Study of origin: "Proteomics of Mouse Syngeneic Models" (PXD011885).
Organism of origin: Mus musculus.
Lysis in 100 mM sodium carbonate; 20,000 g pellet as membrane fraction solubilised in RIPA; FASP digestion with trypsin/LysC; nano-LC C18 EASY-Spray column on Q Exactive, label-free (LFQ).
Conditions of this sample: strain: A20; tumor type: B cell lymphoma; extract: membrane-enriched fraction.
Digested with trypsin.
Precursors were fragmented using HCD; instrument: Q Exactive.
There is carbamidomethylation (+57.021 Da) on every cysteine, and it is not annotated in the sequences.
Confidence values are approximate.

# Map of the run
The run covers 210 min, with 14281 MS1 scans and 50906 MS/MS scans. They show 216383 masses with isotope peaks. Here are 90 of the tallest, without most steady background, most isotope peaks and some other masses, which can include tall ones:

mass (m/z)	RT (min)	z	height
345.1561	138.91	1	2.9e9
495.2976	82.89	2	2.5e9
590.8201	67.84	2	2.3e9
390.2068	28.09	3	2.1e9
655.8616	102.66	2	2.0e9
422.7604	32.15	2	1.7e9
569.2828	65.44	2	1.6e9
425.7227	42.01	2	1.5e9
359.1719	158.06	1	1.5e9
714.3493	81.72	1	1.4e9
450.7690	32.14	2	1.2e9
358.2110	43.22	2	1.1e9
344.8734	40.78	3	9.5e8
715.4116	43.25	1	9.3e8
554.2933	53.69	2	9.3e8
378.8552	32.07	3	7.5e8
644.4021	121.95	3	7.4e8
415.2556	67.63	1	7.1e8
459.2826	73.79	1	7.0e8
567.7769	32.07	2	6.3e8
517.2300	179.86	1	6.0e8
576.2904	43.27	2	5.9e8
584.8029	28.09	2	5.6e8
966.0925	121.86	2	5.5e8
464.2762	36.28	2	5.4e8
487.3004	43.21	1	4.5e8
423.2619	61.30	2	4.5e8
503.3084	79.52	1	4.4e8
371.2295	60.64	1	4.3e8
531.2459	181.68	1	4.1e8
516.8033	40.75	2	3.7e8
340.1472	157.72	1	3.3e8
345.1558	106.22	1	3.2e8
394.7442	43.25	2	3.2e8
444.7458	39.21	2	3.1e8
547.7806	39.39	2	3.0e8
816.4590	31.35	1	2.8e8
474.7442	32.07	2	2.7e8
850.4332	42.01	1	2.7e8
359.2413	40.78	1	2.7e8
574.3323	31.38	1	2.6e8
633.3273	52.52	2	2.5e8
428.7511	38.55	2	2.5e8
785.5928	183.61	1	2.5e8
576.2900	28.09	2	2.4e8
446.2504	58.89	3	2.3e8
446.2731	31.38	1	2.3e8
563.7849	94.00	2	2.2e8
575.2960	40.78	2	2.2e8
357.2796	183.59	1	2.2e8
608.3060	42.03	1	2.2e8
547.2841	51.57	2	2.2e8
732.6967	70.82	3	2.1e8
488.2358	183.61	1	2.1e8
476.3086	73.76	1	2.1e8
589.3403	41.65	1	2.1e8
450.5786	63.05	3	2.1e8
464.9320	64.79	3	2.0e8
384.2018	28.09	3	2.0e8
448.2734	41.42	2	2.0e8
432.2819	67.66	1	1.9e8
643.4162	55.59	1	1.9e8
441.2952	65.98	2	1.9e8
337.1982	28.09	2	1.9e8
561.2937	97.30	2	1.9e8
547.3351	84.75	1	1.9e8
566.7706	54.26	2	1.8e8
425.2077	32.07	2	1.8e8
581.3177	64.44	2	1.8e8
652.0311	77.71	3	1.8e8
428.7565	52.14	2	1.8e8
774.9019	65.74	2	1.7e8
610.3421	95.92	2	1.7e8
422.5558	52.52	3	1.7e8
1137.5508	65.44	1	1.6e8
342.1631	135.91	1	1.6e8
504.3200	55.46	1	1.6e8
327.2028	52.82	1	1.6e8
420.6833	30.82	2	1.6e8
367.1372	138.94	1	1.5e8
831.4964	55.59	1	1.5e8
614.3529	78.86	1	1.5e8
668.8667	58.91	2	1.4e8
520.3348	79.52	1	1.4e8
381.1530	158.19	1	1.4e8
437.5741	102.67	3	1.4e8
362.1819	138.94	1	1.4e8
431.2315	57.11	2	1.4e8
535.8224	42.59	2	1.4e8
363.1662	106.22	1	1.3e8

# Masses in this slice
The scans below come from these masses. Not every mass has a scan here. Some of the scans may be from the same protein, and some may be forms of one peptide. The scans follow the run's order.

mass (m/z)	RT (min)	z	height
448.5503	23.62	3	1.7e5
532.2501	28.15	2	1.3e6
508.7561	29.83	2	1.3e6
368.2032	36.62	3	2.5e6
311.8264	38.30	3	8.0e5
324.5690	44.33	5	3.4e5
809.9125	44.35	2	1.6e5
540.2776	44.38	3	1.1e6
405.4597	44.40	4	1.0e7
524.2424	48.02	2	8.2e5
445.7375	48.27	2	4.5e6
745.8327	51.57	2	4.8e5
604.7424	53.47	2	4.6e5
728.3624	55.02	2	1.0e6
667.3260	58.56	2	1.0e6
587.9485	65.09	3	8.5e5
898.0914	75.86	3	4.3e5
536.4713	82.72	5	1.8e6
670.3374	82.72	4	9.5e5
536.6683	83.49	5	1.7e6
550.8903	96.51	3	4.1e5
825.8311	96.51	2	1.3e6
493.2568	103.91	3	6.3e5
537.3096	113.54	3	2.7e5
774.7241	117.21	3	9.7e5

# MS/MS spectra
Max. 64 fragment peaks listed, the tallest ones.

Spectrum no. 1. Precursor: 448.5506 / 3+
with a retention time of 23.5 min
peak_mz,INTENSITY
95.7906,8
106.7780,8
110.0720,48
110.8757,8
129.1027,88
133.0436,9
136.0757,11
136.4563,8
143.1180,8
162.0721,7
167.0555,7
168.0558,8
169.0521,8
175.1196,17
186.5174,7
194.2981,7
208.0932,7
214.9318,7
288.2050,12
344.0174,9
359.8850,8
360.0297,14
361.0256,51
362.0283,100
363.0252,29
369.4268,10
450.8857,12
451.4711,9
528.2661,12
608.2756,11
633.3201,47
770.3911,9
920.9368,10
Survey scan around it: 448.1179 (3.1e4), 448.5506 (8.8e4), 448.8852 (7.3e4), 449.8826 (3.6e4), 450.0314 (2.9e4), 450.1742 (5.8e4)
Call: KCPSTHSEELR
Estimated confidence: very likely
Competing matches: n/a
Fragment ions:
| m/z | ion |
|---|---|
| 110.0720 | imm(H) |
| 133.0436 | imm(C(cam)) |
| 175.1196 | y1 |
| 288.2050 | y2 |
| 528.2661 | y9 2+ |
| 608.2756 | y10 2+ |
| 633.3201 | y5 |
| 770.3911 | y6 |

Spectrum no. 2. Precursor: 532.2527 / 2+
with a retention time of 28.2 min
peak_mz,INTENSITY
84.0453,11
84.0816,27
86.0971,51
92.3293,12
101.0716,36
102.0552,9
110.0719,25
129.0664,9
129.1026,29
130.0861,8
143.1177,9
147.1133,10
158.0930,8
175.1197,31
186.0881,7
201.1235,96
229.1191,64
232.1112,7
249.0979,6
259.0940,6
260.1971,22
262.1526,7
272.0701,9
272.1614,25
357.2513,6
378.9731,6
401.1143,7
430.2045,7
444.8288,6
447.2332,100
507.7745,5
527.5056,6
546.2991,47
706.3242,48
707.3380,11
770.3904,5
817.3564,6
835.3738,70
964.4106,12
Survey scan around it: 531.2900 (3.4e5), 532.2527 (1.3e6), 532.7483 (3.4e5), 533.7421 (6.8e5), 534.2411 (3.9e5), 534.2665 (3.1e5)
Call: VEECVGQSR
Estimated confidence: very likely
Competing matches: n/a
Fragment ions:
| m/z | ion |
|---|---|
| 84.0453 | imm(E-H2O) |
| 101.0716 | imm(Q) |
| 102.0552 | imm(E) |
| 158.0930 | y1-NH3 |
| 175.1197 | y1 |
| 186.0881 | int. GQ |
| 201.1235 | a2 |
| 229.1191 | b2 |
| 259.0940 | int. EE |
| 262.1526 | y2 |
| 430.2045 | y4-NH3 |
| 447.2332 | y4 |
| 546.2991 | y5 |
| 706.3242 | y6 |
| 817.3564 | y7-H2O |
| 835.3738 | y7 |
| 964.4106 | y8 |

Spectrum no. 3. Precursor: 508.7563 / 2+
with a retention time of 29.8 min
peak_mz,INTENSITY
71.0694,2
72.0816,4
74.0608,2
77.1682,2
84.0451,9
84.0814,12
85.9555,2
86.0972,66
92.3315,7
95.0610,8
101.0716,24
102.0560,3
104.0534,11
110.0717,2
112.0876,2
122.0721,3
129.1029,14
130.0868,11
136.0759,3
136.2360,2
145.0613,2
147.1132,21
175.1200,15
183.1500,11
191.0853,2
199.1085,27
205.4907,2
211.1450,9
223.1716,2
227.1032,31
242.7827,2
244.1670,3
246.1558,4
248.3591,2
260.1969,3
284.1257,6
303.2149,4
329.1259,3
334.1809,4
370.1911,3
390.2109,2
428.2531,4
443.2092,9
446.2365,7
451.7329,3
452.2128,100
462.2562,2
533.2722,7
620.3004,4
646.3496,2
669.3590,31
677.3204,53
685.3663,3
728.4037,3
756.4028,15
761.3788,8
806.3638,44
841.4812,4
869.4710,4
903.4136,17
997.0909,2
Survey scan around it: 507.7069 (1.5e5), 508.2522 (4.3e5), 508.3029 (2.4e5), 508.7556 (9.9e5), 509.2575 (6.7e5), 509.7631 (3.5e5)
Call: IPEGSSAAER
Estimated confidence: near certain
Competing matches: n/a
Fragment ions:
| m/z | ion |
|---|---|
| 84.0451 | imm(E-H2O) |
| 86.0972 | imm(L/I) |
| 102.0560 | imm(E) |
| 112.0876 | imm(R-NH3) |
| 145.0613 | int. GS |
| 175.1200 | y1 |
| 183.1500 | a2 |
| 199.1085 | int. PE-CO |
| 211.1450 | b2 |
| 227.1032 | int. PE |
| 284.1257 | int. PEG |
| 443.2092 | y9-H2O 2+ |
| 446.2365 | y4 |
| 452.2128 | y9 2+ |
| 533.2722 | y5 |
| 620.3004 | y6 |
| 677.3204 | y7 |
| 806.3638 | y8 |
| 903.4136 | y9 |

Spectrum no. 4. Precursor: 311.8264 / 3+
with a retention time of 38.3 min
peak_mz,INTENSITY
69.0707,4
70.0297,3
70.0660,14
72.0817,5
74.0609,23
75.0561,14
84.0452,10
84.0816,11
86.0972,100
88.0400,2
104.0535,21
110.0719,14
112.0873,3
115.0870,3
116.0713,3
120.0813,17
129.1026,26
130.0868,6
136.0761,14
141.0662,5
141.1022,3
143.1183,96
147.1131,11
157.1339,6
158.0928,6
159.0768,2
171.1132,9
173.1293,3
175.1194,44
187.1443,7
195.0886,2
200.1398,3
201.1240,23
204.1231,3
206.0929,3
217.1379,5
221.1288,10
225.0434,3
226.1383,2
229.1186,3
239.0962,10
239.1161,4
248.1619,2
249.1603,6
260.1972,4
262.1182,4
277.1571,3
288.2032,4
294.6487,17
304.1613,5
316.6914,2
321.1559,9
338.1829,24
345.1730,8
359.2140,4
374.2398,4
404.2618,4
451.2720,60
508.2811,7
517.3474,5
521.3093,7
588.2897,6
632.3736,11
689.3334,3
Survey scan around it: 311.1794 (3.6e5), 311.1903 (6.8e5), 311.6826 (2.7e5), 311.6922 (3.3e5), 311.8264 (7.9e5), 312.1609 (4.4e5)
Call: MITHFER
Estimated confidence: very likely
Competing matches: n/a
Fragment ions:
| m/z | ion |
|---|---|
| 74.0609 | imm(T) |
| 84.0452 | imm(E-H2O) |
| 86.0972 | imm(L/I) |
| 104.0535 | imm(M) |
| 110.0719 | imm(H) |
| 112.0873 | imm(R-NH3) |
| 120.0813 | imm(F) |
| 158.0928 | y1-NH3 |
| 175.1194 | y1 |
| 217.1379 | a2 |
| 294.6487 | y4 2+ |
| 304.1613 | y2 |
| 345.1730 | y5 2+ |
| 588.2897 | y4 |
| 689.3334 | y5 |

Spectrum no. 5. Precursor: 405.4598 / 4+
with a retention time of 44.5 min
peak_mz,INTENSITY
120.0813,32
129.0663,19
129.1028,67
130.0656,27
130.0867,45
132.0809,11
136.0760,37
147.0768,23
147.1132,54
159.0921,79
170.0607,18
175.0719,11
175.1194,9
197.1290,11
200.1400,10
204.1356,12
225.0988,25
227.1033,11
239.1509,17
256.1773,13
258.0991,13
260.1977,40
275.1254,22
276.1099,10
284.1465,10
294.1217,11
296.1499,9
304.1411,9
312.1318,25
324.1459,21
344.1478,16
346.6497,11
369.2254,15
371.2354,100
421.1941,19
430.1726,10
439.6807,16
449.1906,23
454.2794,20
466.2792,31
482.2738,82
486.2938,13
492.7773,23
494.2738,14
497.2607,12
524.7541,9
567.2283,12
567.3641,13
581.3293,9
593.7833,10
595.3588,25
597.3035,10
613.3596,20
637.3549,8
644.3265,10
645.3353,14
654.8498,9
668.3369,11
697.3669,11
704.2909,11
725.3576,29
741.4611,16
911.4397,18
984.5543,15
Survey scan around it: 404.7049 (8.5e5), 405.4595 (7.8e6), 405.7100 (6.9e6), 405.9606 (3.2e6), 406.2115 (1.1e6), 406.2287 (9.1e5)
Call: SSHHWGADVRPELK
Estimated confidence: near certain
Competing matches: n/a
Fragment ions:
| m/z | ion |
|---|---|
| 129.1028 | y1-H2O |
| 130.0867 | y1-NH3 |
| 147.0768 | a2 |
| 147.1132 | y1 |
| 159.0921 | imm(W) |
| 175.0719 | b2 |
| 225.0988 | b4 2+ |
| 260.1977 | y2 |
| 294.1217 | b3-H2O |
| 312.1318 | b3 |
| 346.6497 | b6 2+ |
| 371.2354 | y6 2+ |
| 421.1941 | a4 |
| 430.1726 | int. WGAD |
| 439.6807 | b8 2+ |
| 449.1906 | b4 |
| 482.2738 | int. VRPE |
| 486.2938 | y4 |
| 492.7773 | y9 2+ |
| 741.4611 | y6 |
| 984.5543 | y9 |

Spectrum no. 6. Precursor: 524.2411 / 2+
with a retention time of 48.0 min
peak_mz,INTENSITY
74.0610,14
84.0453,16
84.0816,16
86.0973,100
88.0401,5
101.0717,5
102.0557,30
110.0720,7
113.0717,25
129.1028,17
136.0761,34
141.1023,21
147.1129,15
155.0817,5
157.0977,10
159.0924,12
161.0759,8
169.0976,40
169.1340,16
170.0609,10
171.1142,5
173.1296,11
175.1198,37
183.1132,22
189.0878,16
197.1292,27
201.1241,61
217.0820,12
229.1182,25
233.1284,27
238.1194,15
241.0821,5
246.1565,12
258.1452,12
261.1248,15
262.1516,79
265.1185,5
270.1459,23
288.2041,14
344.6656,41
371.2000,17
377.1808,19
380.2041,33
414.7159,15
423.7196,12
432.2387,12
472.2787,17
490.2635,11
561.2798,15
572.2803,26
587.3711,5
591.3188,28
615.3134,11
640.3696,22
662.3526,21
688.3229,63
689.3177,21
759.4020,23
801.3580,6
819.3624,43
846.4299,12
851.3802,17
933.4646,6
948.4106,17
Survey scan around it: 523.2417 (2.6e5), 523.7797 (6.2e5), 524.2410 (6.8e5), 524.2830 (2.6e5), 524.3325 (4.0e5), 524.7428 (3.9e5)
Call: VEEEEWAR
Estimated confidence: near certain
Competing matches: n/a
Fragment ions:
| m/z | ion |
|---|---|
| 84.0453 | imm(E-H2O) |
| 102.0557 | imm(E) |
| 159.0924 | imm(W) |
| 175.1198 | y1 |
| 201.1241 | a2 |
| 229.1182 | b2 |
| 246.1565 | y2 |
| 432.2387 | y3 |
| 561.2798 | y4 |
| 801.3580 | y6-H2O |
| 819.3624 | y6 |
| 948.4106 | y7 |

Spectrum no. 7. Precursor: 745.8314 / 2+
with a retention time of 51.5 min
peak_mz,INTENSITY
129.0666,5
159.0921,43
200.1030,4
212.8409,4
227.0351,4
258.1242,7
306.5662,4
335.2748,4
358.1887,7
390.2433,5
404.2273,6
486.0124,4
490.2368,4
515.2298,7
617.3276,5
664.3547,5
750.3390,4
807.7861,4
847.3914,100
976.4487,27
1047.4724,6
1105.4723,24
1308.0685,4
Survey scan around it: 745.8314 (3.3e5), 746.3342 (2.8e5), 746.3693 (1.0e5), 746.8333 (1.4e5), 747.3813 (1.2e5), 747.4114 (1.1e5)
Call: GAAWEEPSSGN(deam)GTAR
Estimated confidence: very likely
Competing matches: n/a
Fragment ions:
| m/z | ion |
|---|---|
| 129.0666 | b2 |
| 159.0921 | imm(W) |
| 200.1030 | b3 |
| 258.1242 | int. AW |
| 404.2273 | y4 |
| 515.2298 | b5 |
| 750.3390 | y8 |
| 847.3914 | y9 |
| 976.4487 | y10 |
| 1105.4723 | y11 |

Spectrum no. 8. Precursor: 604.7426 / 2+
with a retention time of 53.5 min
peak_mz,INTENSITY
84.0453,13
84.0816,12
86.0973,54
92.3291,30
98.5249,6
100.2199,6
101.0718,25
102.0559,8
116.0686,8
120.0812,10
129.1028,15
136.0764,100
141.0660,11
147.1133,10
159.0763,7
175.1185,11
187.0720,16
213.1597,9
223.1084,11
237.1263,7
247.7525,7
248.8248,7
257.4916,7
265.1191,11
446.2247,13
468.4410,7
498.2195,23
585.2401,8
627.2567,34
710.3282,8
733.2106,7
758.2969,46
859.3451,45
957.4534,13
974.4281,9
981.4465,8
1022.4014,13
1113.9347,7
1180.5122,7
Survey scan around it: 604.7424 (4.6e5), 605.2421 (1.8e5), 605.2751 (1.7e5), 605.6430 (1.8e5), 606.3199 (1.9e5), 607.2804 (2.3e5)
Call: GEYTMEYCR
Estimated confidence: near certain
Competing matches: n/a
Fragment ions:
| m/z | ion |
|---|---|
| 84.0453 | imm(E-H2O) |
| 102.0559 | imm(E) |
| 136.0764 | imm(Y) |
| 159.0763 | a2 |
| 175.1185 | y1 |
| 187.0720 | b2 |
| 265.1191 | int. YT |
| 498.2195 | y3 |
| 627.2567 | y4 |
| 758.2969 | y5 |
| 859.3451 | y6 |
| 1022.4014 | y7 |

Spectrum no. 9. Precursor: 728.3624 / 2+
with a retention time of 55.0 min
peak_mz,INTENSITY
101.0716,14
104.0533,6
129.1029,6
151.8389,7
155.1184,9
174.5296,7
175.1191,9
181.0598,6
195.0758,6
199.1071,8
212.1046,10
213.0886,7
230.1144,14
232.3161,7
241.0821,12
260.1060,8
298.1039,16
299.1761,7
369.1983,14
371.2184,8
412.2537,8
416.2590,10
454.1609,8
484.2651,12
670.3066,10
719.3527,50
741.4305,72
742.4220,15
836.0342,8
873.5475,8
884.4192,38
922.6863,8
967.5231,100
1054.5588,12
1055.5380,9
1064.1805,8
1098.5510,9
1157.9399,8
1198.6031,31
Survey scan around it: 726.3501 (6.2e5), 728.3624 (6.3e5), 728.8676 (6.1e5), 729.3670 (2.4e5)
Call: QEGSSPEPVEGLAR
Estimated confidence: very likely
Competing matches: n/a
Fragment ions:
| m/z | ion |
|---|---|
| 101.0716 | a1 |
| 175.1191 | y1 |
| 230.1144 | a2 |
| 241.0821 | b2-NH3 |
| 298.1039 | b3-NH3 |
| 371.2184 | y7 2+ |
| 416.2590 | y4 |
| 484.2651 | y9 2+ |
| 719.3527 | p-H2O 2+ |
| 741.4305 | y7 |
| 967.5231 | y9 |
| 1054.5588 | y10 |
| 1198.6031 | y12 |

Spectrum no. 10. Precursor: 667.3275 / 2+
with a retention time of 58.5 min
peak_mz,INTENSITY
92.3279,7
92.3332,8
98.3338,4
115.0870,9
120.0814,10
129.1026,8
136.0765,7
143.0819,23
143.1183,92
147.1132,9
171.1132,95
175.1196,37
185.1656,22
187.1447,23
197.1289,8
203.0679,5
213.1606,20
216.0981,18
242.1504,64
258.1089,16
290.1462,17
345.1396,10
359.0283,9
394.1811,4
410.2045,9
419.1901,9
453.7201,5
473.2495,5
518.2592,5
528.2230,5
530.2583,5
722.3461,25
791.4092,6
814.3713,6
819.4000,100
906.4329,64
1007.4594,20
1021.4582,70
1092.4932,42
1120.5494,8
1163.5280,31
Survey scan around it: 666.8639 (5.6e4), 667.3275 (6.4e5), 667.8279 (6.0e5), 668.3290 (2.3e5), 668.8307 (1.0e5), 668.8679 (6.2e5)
Call: AVAADSPGFVEDR
Estimated confidence: near certain
Competing matches: n/a
Fragment ions:
| m/z | ion |
|---|---|
| 115.0870 | int. AA-CO |
| 120.0814 | imm(F) |
| 143.0819 | int. AA |
| 143.1183 | a2 |
| 171.1132 | b2 |
| 175.1196 | y1 |
| 203.0679 | int. DS |
| 242.1504 | b3 |
| 258.1089 | int. AAD |
| 290.1462 | y2 |
| 345.1396 | int. AADS |
| 410.2045 | y7 2+ |
| 419.1901 | y3 |
| 453.7201 | y8 2+ |
| 518.2592 | y4 |
| 530.2583 | int. PGFVE |
| 722.3461 | y6 |
| 819.4000 | y7 |
| 906.4329 | y8 |
| 1021.4582 | y9 |
| 1092.4932 | y10 |
| 1163.5280 | y11 |

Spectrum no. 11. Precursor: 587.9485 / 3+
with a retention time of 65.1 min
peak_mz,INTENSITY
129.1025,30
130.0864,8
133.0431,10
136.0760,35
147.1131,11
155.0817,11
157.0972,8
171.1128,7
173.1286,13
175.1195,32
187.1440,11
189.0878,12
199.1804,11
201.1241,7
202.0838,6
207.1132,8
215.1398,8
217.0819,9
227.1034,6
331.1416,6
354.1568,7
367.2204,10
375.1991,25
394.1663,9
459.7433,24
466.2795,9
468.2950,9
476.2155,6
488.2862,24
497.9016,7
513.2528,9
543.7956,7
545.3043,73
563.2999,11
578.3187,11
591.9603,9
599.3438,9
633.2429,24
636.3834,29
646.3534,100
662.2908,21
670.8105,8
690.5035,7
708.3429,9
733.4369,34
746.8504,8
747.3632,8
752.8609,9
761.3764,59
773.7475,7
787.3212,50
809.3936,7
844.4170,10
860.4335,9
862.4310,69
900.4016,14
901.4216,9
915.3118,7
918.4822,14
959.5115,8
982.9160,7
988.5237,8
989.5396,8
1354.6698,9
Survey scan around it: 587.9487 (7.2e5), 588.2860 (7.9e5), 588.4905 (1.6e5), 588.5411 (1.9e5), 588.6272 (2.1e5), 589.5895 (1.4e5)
Call: SFHTCPGLTDTGLAER
Estimated confidence: near certain
Competing matches: n/a
Fragment ions:
| m/z | ion |
|---|---|
| 133.0431 | imm(C(cam)) |
| 155.0817 | int. PG |
| 171.1128 | int. GL |
| 175.1195 | y1 |
| 187.1440 | int. LT-CO |
| 189.0878 | int. TD-CO |
| 207.1132 | a2 |
| 215.1398 | int. LT |
| 217.0819 | int. TD |
| 354.1568 | b3-H2O |
| 375.1991 | y3 |
| 394.1663 | b7 2+ |
| 488.2862 | y4 |
| 545.3043 | y5 |
| 633.2429 | b5 |
| 646.3534 | y6 |
| 761.3764 | y7 |
| 787.3212 | b7 |
| 844.4170 | y8-H2O |
| 862.4310 | y8 |
| 900.4016 | b8 |

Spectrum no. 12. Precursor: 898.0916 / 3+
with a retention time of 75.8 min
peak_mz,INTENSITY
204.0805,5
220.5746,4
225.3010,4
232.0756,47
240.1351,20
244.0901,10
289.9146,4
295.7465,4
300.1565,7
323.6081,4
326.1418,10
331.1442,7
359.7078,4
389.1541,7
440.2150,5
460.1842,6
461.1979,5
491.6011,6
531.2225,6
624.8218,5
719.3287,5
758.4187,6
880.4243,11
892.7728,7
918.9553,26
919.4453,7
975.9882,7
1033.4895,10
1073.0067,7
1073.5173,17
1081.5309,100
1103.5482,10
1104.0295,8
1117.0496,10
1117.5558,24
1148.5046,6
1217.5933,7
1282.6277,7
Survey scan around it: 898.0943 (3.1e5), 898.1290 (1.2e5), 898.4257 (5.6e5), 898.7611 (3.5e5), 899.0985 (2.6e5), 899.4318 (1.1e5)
Call: ACVEAPGGNPICSLHDQGAGGNGNVLK
Estimated confidence: very likely
Competing matches: n/a
Fragment ions:
| m/z | ion |
|---|---|
| 204.0805 | a2 |
| 232.0756 | b2 |
| 300.1565 | int. VEA |
| 331.1442 | b3 |
| 460.1842 | b4 |
| 531.2225 | b5 |
| 758.4187 | y8 |
| 918.9553 | y18 2+ |
| 975.9882 | y19 2+ |
| 1073.0067 | y22-NH3 2+ |
| 1073.5173 | y22-NH3 2+ isotope |
| 1081.5309 | y22 2+ |
| 1117.0496 | y23 2+ |
| 1117.5558 | y23 2+ isotope |

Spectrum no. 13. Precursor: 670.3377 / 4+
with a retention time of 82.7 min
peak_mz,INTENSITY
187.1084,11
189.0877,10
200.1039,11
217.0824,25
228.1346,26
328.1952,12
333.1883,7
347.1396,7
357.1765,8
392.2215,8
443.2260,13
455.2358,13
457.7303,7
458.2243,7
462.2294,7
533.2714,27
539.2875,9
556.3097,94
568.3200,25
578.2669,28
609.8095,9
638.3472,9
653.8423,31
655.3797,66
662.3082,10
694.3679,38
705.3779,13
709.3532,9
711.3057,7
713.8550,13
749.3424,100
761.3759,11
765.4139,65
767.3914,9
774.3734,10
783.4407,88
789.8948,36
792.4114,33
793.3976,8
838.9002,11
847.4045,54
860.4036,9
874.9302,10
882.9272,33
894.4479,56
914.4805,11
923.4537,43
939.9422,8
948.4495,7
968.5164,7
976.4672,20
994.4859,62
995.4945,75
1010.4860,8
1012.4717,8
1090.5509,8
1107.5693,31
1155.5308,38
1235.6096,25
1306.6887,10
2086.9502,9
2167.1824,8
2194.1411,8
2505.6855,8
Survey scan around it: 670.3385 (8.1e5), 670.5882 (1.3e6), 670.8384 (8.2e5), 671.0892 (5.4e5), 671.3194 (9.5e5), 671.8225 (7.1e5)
Call: KENALVQMADGSQAQLAMSHLNGHK
Estimated confidence: near certain
Competing matches: n/a
Fragment ions:
| m/z | ion |
|---|---|
| 200.1039 | int. QA |
| 228.1346 | int. VQ |
| 328.1952 | b6 2+ |
| 392.2215 | b7 2+ |
| 443.2260 | b4 |
| 455.2358 | y4 |
| 462.2294 | y8 2+ |
| 539.2875 | b5-NH3 |
| 556.3097 | b5 |
| 568.3200 | y5 |
| 609.8095 | y11-NH3 2+ |
| 638.3472 | b6-NH3 |
| 653.8423 | y12 2+ |
| 655.3797 | b6 |
| 705.3779 | y6 |
| 709.3532 | y13-NH3 2+ |
| 761.3759 | y14 2+ |
| 765.4139 | b7-H2O |
| 783.4407 | b7 |
| 789.8948 | y15 2+ |
| 792.4114 | y7 |
| 838.9002 | y16-NH3 2+ |
| 847.4045 | y16 2+ |
| 882.9272 | y17 2+ |
| 914.4805 | b8 |
| 923.4537 | y8 |
| 939.9422 | y18-NH3 2+ |
| 948.4495 | y18 2+ |
| 976.4672 | y9-H2O |
| 994.4859 | y9 |
| 995.4945 | y9 isotope |
| 1012.4717 | y19 2+ |
| 1090.5509 | y10-NH3 |
| 1107.5693 | y10 |
| 1306.6887 | y12 |

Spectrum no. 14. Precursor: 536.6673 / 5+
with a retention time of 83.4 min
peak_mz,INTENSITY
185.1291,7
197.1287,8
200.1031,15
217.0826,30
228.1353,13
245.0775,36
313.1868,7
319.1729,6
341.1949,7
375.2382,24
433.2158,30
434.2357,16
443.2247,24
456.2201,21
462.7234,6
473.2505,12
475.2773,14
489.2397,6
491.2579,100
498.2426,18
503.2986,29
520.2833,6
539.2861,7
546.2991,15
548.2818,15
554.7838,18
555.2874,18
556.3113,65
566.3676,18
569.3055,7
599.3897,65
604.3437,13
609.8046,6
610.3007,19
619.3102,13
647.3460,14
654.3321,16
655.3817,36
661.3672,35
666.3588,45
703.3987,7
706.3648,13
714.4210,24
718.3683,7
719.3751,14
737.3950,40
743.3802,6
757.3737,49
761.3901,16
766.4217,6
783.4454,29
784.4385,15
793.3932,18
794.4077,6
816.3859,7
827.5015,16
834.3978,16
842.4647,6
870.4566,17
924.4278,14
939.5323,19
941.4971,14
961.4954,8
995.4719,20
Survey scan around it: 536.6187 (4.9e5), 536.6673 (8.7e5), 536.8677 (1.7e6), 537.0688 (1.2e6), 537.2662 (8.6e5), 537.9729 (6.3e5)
Against scan 13, the neutral mass is about 0.98 Da heavier. Shared peaks include scan 13's b4, b5, b6 and b7. Shifted by that mass: scan 13's y4 to 456.2201, y5 to 569.3055, y6 to 706.3648, y7 to 793.3932, y8 to 924.4278.
Call: KENALVQMADGSQAQLAMSHLN(deam)GHK
Estimated confidence: near certain
Competing matches: n/a
Fragment ions:
| m/z | ion |
|---|---|
| 313.1868 | int. AQL |
| 341.1949 | y3 |
| 443.2247 | b4 |
| 456.2201 | y4 |
| 462.7234 | y8 2+ |
| 489.2397 | y9-H2O 2+ |
| 498.2426 | y9 2+ |
| 539.2861 | b5-NH3 |
| 554.7838 | y10 2+ |
| 555.2874 | y10 2+ isotope |
| 556.3113 | b5 |
| 569.3055 | y5 |
| 609.8046 | y11-H2O 2+ |
| 610.3007 | y11-NH3 2+ |
| 654.3321 | y12 2+ |
| 655.3817 | b6 |
| 706.3648 | y6 |
| 718.3683 | y13 2+ |
| 766.4217 | b7-NH3 |
| 783.4454 | b7 |
| 793.3932 | y7 |
| 834.3978 | b16-NH3 2+ |
| 924.4278 | y8 |
| 995.4719 | y9 |

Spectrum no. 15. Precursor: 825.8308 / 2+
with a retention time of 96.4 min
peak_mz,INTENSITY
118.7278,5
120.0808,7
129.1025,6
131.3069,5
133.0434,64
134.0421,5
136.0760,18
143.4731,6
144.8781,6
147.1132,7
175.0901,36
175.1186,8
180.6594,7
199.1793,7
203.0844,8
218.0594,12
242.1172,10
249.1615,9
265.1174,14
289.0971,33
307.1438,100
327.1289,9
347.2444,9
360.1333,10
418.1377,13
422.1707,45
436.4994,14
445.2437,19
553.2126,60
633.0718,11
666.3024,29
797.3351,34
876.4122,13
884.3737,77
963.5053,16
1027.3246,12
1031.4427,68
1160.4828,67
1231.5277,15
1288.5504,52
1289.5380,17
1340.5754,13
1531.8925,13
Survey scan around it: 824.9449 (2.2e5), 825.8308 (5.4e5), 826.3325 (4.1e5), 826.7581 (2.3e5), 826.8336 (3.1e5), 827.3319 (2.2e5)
Call: MACGAEFSMLMDCK
Estimated confidence: near certain
Competing matches: n/a
Fragment ions:
| m/z | ion |
|---|---|
| 120.0808 | imm(F) |
| 129.1025 | y1-H2O |
| 133.0434 | imm(C(cam)) |
| 147.1132 | y1 |
| 175.0901 | a2 |
| 203.0844 | b2 |
| 218.0594 | int. CG |
| 289.0971 | int. ACG |
| 307.1438 | y2 |
| 360.1333 | int. ACGA |
| 418.1377 | int. CGAE |
| 422.1707 | y3 |
| 553.2126 | y4 |
| 666.3024 | y5 |
| 797.3351 | y6 |
| 884.3737 | y7 |
| 1031.4427 | y8 |
| 1160.4828 | y9 |
| 1231.5277 | y10 |
| 1288.5504 | y11 |

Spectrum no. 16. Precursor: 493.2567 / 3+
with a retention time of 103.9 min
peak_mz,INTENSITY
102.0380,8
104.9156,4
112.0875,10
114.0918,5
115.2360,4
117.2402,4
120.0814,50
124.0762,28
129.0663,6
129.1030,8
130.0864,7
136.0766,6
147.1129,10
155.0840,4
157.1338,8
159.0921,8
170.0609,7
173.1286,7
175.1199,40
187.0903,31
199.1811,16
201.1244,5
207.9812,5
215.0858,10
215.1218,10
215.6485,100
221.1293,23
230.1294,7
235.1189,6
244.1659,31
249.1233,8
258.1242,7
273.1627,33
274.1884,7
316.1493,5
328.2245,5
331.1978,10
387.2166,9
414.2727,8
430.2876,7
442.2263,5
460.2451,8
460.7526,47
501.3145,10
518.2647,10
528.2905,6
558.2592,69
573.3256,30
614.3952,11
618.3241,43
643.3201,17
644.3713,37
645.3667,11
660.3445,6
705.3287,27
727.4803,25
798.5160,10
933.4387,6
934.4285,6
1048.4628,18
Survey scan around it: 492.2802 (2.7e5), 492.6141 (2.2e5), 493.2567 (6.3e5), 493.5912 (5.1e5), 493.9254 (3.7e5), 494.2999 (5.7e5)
Call: no reliable match

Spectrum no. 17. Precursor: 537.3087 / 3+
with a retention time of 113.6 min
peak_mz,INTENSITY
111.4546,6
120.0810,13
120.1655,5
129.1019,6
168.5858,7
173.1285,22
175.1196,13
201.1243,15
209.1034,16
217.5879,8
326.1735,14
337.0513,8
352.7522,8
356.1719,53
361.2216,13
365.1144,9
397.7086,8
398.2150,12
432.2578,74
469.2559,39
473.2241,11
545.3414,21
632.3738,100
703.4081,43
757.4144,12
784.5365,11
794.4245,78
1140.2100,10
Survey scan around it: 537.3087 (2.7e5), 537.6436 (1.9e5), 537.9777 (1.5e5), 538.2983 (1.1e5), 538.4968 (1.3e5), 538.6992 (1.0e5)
Call: AHFLPLDLASLASVR
Estimated confidence: near certain
Competing matches: n/a
Fragment ions:
| m/z | ion |
|---|---|
| 120.0810 | imm(F) |
| 173.1285 | int. SL-CO |
| 175.1196 | y1 |
| 201.1243 | int. SL |
| 209.1034 | b2 |
| 326.1735 | int. PLD |
| 356.1719 | b3 |
| 361.2216 | y3 |
| 432.2578 | y4 |
| 469.2559 | b4 |
| 545.3414 | y5 |
| 632.3738 | y6 |
| 703.4081 | y7 |
| 794.4245 | b7 |

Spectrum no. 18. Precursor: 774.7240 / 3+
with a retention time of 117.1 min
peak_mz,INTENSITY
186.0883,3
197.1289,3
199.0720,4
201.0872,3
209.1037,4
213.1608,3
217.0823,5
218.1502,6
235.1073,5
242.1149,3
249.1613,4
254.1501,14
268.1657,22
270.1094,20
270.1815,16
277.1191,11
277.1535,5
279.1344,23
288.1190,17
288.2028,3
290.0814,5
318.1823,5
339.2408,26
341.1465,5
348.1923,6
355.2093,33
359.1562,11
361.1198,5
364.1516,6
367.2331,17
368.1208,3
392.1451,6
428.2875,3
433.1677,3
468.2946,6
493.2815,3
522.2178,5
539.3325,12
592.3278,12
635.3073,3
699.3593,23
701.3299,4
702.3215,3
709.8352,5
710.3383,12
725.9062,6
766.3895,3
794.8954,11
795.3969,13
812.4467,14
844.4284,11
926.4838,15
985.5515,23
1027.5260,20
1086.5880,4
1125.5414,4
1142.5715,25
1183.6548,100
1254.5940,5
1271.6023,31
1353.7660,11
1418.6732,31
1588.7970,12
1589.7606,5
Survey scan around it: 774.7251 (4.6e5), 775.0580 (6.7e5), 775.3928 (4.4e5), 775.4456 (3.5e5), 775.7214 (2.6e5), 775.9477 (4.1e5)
Call: GIFSSELGTTQDTQNALLAEAR
Estimated confidence: toss-up
Competing matches: n/a
Fragment ions:
| m/z | ion |
|---|---|
| 318.1823 | b3 |
| 493.2815 | y9 2+ |
| 766.3895 | y14 2+ |
| 794.8954 | y15 2+ |
| 795.3969 | y15 2+ isotope |
| 985.5515 | y9 |
| 1086.5880 | y10 |
| 1588.7970 | y15 |

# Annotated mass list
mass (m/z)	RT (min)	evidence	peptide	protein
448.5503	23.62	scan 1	KCPSTHSEELR	Gclm
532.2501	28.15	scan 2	VEECVGQSR	Urb2
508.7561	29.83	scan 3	IPEGSSAAER	Ogfod3
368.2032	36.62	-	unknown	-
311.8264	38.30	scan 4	MITHFER	Tmem87a
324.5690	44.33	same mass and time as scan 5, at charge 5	SSHHWGADVRPELK	Scd2
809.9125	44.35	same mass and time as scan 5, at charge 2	SSHHWGADVRPELK	Scd2
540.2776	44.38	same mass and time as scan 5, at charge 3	SSHHWGADVRPELK	Scd2
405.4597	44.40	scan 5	SSHHWGADVRPELK	Scd2
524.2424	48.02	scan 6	VEEEEWAR	Bbc3
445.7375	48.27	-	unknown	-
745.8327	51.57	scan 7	GAAWEEPSSGN(deam)GTAR	Rcc2
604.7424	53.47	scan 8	GEYTMEYCR	Gfm1
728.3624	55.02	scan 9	QEGSSPEPVEGLAR	Bbc3
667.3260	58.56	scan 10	AVAADSPGFVEDR	Timmdc1
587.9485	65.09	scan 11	SFHTCPGLTDTGLAER	Chst1
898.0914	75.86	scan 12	ACVEAPGGNPICSLHDQGAGGNGNVLK	Pfas
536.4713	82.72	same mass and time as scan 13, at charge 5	KENALVQMADGSQAQLAMSHLNGHK	Ptbp1
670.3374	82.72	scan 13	KENALVQMADGSQAQLAMSHLNGHK	Ptbp1
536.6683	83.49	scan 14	KENALVQMADGSQAQLAMSHLN(deam)GHK	Ptbp1
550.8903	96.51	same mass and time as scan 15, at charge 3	MACGAEFSMLMDCK	Rcc2
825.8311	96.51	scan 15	MACGAEFSMLMDCK	Rcc2
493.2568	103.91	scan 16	unknown	-
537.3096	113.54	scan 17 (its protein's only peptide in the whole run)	AHFLPLDLASLASVR	Dhrsx (rests on one peptide)
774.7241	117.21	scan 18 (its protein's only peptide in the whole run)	GIFSSELGTTQDTQNALLAEAR (uncertain)	Prkdc, if the peptide is right (rests on one peptide)

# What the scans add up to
- Scans 6 and 9: 2 peptides of Bcl-2-binding component 3 (Bbc3, Q99ML1). These scans cover residues 6-19 and 128-135 of its 193 residues.
- Scans 7 and 15: 2 peptides of Protein RCC2 (Rcc2, Q8BK67). These scans cover residues 6-20 and 257-270 of its 520 residues.